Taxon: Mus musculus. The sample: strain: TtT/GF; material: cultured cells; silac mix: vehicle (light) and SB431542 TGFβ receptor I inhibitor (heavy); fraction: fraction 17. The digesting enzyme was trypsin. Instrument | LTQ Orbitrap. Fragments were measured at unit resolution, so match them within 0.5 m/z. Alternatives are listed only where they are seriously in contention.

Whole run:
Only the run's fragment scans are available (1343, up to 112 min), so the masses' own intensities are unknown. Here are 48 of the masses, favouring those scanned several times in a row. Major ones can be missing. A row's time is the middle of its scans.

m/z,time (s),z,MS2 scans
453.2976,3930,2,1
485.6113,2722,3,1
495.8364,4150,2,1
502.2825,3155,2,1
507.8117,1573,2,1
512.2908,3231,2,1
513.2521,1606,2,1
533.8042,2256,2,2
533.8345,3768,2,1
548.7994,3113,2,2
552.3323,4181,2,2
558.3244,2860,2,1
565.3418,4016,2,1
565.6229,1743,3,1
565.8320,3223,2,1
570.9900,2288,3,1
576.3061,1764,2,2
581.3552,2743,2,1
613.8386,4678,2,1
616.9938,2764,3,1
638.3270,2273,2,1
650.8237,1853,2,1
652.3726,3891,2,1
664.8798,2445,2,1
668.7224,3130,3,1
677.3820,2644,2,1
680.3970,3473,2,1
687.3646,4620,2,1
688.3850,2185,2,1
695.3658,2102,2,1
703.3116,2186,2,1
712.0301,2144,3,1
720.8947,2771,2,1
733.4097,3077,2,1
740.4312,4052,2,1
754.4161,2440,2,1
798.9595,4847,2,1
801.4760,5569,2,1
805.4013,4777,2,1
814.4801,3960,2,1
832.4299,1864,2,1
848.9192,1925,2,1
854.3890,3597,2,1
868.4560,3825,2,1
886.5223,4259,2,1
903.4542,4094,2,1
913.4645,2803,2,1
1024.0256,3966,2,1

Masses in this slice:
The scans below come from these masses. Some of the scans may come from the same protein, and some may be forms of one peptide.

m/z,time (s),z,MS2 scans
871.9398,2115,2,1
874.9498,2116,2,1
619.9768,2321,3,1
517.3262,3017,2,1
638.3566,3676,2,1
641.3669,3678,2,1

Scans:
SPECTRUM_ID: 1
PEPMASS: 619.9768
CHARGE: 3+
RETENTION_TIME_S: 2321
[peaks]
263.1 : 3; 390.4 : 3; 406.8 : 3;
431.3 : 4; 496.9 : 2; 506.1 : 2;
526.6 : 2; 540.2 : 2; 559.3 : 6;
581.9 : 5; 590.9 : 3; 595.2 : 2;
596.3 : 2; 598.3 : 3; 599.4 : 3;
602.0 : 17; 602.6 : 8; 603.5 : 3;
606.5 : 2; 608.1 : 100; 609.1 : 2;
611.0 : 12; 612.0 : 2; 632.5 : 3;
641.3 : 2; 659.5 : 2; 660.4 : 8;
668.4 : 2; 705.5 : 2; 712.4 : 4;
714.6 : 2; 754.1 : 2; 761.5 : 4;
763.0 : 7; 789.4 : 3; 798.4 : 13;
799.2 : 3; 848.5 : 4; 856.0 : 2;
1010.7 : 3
Interpreted peaks: 431.3 y3 +YSR[+6.0201] | 559.3 y4 +Q | 660.4 y5 +T | 761.5 y6 +T | 848.5 y7 +S | 632.5 y11 2+ | 763.0 y13 2+ +TC[+57.0215] | 263.1 b2 +FD | 595.2 b5 +ATC[+57.0215] | 1010.7 b9 | 714.6 b13 2+ | 789.4 y14-H2O 2+ | 496.9 b9-H2O 2+ | 590.9 b11-H2O 2+ | 641.3 b12-H2O 2+ | 798.4 y14 2+ or a7
Matches:
  FDATC[+57.0215]K[+6.0201]PLASTTQYSR[+6.0201], probability 0.99
From: Myoferlin (Myof, Q69ZN7)

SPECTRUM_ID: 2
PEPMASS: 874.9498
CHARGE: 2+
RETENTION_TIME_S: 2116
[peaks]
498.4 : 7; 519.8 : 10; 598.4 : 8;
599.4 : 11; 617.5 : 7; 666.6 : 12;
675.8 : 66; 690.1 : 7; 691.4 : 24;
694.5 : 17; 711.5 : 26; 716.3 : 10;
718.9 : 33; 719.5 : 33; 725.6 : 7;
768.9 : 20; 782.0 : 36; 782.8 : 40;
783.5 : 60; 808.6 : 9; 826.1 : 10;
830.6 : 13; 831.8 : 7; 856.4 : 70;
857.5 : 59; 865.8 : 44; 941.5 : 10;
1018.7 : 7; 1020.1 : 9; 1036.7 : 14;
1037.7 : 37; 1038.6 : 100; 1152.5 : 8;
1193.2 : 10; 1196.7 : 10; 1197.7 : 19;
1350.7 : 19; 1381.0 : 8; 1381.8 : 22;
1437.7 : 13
Interpreted peaks: 716.3 y6 | 941.5 y9 +PGA | 1038.6 y10 +P | 519.8 y10 2+ | 1152.5 y11 +N | 1350.7 y13 +PT | 675.8 y13 2+ | 1437.7 y14 +S | 719.5 y14 2+ | 768.9 y15 2+ +V | 711.5 b7 | 808.6 b8 +P | 598.4 y5-NH3 | 694.5 b7-NH3 | 865.8 precursor-H2O 2+
Matches:
  VLVSPTNPPGATSSC[+57.0215]QK[+6.0201], probability 0.90
From: General vesicular transport factor p115 (Uso1, Q9Z1Z0)

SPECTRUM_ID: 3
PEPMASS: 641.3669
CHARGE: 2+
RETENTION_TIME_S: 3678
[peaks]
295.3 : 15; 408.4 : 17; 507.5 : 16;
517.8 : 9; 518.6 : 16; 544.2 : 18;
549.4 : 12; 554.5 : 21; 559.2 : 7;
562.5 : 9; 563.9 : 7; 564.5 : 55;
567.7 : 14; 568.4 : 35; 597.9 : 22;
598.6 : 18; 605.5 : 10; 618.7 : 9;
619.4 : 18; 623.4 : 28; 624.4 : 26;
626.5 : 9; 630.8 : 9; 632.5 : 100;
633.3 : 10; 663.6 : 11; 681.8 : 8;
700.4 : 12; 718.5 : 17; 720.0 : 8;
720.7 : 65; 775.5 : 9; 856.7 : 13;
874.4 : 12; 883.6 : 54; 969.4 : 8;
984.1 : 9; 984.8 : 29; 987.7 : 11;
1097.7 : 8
Interpreted peaks: 295.3 y2 +NR[+6.0201] | 408.4 y3 +L | 507.5 y4 +V | 564.5 y5 +G | 663.6 y6 +V | 720.7 y7 +G | 883.6 y8 +Y | 984.8 y9 +T | 1097.7 y10 +L | 549.4 y10 2+ | 562.5 b5 | 619.4 b6 +G | 718.5 b7 +V | 775.5 b8 +G | 874.4 b9 +V | 987.7 b10 +L | 856.7 b9-H2O | 632.5 precursor-H2O 2+
Matches:
  SPLTYGVGVLNR[+6.0201], probability 0.99
From: Heat shock 70 kDa protein 12A (Hspa12a, Q8K0U4) (or a close relative)

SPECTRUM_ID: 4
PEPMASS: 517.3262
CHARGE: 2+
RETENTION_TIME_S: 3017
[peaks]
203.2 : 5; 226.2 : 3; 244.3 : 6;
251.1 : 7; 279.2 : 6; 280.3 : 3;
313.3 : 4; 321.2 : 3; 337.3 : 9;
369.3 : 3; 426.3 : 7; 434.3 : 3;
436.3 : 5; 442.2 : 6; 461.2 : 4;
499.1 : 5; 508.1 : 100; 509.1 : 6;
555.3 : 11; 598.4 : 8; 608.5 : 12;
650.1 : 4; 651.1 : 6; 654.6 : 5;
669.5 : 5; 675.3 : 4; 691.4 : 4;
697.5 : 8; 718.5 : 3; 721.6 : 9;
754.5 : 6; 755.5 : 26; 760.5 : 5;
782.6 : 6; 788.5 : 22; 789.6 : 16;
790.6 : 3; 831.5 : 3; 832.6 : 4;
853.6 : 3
Interpreted peaks: 280.3 y2 +VR[+6.0201] | 337.3 y3 +G | 436.3 y4 +V | 608.5 y6 +TA | 721.6 y7 +I | 313.3 b4 | 426.3 b5 +I | 598.4 b7 +TA | 697.5 b8 +V | 754.5 b9 +G | 853.6 b10 +V | 669.5 a8 | 508.1 precursor-H2O 2+
Matches:
  GAALITAVGVR[+6.0201], probability 0.99
From: Hexokinase-1 (Hk1, P17710)

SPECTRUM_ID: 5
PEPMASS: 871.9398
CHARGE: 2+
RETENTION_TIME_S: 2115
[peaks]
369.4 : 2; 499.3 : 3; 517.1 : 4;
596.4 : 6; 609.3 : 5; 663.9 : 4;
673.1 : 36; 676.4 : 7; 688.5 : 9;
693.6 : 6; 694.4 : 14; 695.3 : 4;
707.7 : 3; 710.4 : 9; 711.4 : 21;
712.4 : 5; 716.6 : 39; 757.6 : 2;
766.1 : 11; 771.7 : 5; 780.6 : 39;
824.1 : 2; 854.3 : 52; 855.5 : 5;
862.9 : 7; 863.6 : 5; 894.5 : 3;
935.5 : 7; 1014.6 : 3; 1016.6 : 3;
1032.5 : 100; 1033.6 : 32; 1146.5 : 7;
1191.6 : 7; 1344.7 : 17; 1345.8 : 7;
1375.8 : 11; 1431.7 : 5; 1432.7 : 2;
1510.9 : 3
Against scan 2, the neutral mass is about 6.02 Da lighter. Recurring here: scan 2's b7. Shifted by that mass: that scan's y6 to 710.4, y9 to 935.5, y10 to 1032.5, y11 to 1146.5, y13 to 1344.7.
Interpreted peaks: 609.3 y5 | 710.4 y6 +T | 935.5 y9 +PGA | 1032.5 y10 +P | 1146.5 y11 +N | 1344.7 y13 +PT | 673.1 y13 2+ | 1431.7 y14 +S | 716.6 y14 2+ | 766.1 y15 2+ +V | 711.4 b7 | 1014.6 y10-H2O | 663.9 y13-H2O 2+ | 694.4 b7-NH3 | 1016.6 b11-NH3 | 862.9 precursor-H2O 2+ | 695.3 b7-NH3 13C | 712.4 b7 13C | 1345.8 y13 13C | 1432.7 y14 13C
Matches:
  VLVSPTNPPGATSSC[+57.0215]QK, probability 0.99
From: General vesicular transport factor p115 (Uso1, Q9Z1Z0)

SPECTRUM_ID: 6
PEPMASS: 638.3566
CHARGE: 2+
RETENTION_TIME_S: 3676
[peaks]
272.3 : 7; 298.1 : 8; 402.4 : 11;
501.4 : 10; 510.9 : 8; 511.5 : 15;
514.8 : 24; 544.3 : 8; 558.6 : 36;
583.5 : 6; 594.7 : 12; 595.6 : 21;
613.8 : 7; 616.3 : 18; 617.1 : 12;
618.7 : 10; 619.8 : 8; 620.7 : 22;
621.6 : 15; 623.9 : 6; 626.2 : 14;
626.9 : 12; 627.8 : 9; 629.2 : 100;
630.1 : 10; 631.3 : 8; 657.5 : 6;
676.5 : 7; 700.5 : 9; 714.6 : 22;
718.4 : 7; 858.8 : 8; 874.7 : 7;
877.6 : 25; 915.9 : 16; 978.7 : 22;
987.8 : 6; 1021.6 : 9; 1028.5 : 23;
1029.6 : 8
Relative to scan 3, the neutral mass is about 6.02 Da lighter. Recurring here: scan 3's b7, b9 and b10. Moved by the same mass: that scan's y3 to 402.4, y4 to 501.4, y5 to 558.6, y6 to 657.5, y7 to 714.6.
Interpreted peaks: 402.4 y3 +LNR | 501.4 y4 +V | 558.6 y5 +G | 657.5 y6 +V | 714.6 y7 +G | 877.6 y8 +Y | 978.7 y9 +T | 718.4 b7 | 874.7 b9 +GV | 987.8 b10 +L | 272.3 y2-NH3 | 544.3 b5-H2O | 700.5 b7-H2O | 629.2 precursor-H2O 2+
Matches:
  SPLTYGVGVLNR, probability 0.99
From: Heat shock 70 kDa protein 12A (Hspa12a, Q8K0U4) (or a close relative)

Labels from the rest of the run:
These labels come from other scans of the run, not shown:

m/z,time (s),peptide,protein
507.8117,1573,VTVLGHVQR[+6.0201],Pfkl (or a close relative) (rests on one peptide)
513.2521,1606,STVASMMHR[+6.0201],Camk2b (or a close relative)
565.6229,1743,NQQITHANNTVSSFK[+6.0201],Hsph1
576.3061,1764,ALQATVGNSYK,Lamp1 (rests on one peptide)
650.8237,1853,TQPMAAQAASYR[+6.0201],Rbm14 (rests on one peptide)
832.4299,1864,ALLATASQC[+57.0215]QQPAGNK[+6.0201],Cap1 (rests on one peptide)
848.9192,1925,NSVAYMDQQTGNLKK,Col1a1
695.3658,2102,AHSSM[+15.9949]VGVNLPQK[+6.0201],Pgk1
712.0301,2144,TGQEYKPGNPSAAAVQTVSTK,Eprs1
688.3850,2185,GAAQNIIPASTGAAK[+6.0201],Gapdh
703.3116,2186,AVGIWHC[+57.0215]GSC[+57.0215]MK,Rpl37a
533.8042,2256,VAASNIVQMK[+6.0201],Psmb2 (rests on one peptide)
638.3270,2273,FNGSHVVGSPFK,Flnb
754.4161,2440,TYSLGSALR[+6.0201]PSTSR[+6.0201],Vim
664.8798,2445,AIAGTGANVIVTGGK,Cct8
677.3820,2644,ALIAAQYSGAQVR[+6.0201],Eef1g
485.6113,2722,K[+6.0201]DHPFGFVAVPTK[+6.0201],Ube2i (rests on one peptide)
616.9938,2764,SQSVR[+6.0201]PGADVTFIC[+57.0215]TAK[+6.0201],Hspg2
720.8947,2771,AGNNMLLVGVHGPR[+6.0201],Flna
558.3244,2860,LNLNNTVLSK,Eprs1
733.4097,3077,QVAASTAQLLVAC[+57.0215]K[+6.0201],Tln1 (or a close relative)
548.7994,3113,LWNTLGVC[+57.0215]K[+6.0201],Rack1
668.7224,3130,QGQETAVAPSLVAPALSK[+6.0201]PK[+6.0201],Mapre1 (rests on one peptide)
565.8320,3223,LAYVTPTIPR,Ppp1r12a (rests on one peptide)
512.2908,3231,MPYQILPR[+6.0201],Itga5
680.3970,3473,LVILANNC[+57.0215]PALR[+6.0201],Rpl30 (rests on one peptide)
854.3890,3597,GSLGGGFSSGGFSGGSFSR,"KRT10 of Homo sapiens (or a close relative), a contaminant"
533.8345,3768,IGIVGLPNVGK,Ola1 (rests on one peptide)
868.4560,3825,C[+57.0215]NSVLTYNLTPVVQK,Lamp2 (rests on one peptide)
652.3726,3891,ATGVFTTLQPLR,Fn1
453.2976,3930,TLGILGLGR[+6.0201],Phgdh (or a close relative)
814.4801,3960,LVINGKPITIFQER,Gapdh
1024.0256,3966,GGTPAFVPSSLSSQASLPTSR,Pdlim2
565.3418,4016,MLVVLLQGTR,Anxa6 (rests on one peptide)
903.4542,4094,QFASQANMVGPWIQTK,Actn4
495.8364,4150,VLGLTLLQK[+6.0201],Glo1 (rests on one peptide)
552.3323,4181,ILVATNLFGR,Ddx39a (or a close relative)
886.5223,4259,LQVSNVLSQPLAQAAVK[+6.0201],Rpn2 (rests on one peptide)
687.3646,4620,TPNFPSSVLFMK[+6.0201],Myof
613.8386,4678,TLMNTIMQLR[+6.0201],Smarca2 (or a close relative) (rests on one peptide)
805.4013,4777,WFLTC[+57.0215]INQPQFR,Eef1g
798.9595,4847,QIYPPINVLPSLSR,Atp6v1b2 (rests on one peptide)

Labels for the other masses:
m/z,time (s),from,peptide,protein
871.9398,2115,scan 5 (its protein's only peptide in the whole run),VLVSPTNPPGATSSC[+57.0215]QK,Uso1 (rests on one peptide)
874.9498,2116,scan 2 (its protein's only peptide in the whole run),VLVSPTNPPGATSSC[+57.0215]QK[+6.0201],Uso1 (rests on one peptide)
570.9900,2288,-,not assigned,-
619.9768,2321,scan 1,FDATC[+57.0215]K[+6.0201]PLASTTQYSR[+6.0201],Myof
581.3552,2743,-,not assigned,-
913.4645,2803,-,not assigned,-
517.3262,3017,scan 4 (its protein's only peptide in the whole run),GAALITAVGVR[+6.0201],Hk1 (rests on one peptide)
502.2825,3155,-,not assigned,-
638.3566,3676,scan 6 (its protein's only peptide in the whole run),SPLTYGVGVLNR,Hspa12a (or a close relative) (rests on one peptide)
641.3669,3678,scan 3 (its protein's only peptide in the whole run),SPLTYGVGVLNR[+6.0201],Hspa12a (or a close relative) (rests on one peptide)
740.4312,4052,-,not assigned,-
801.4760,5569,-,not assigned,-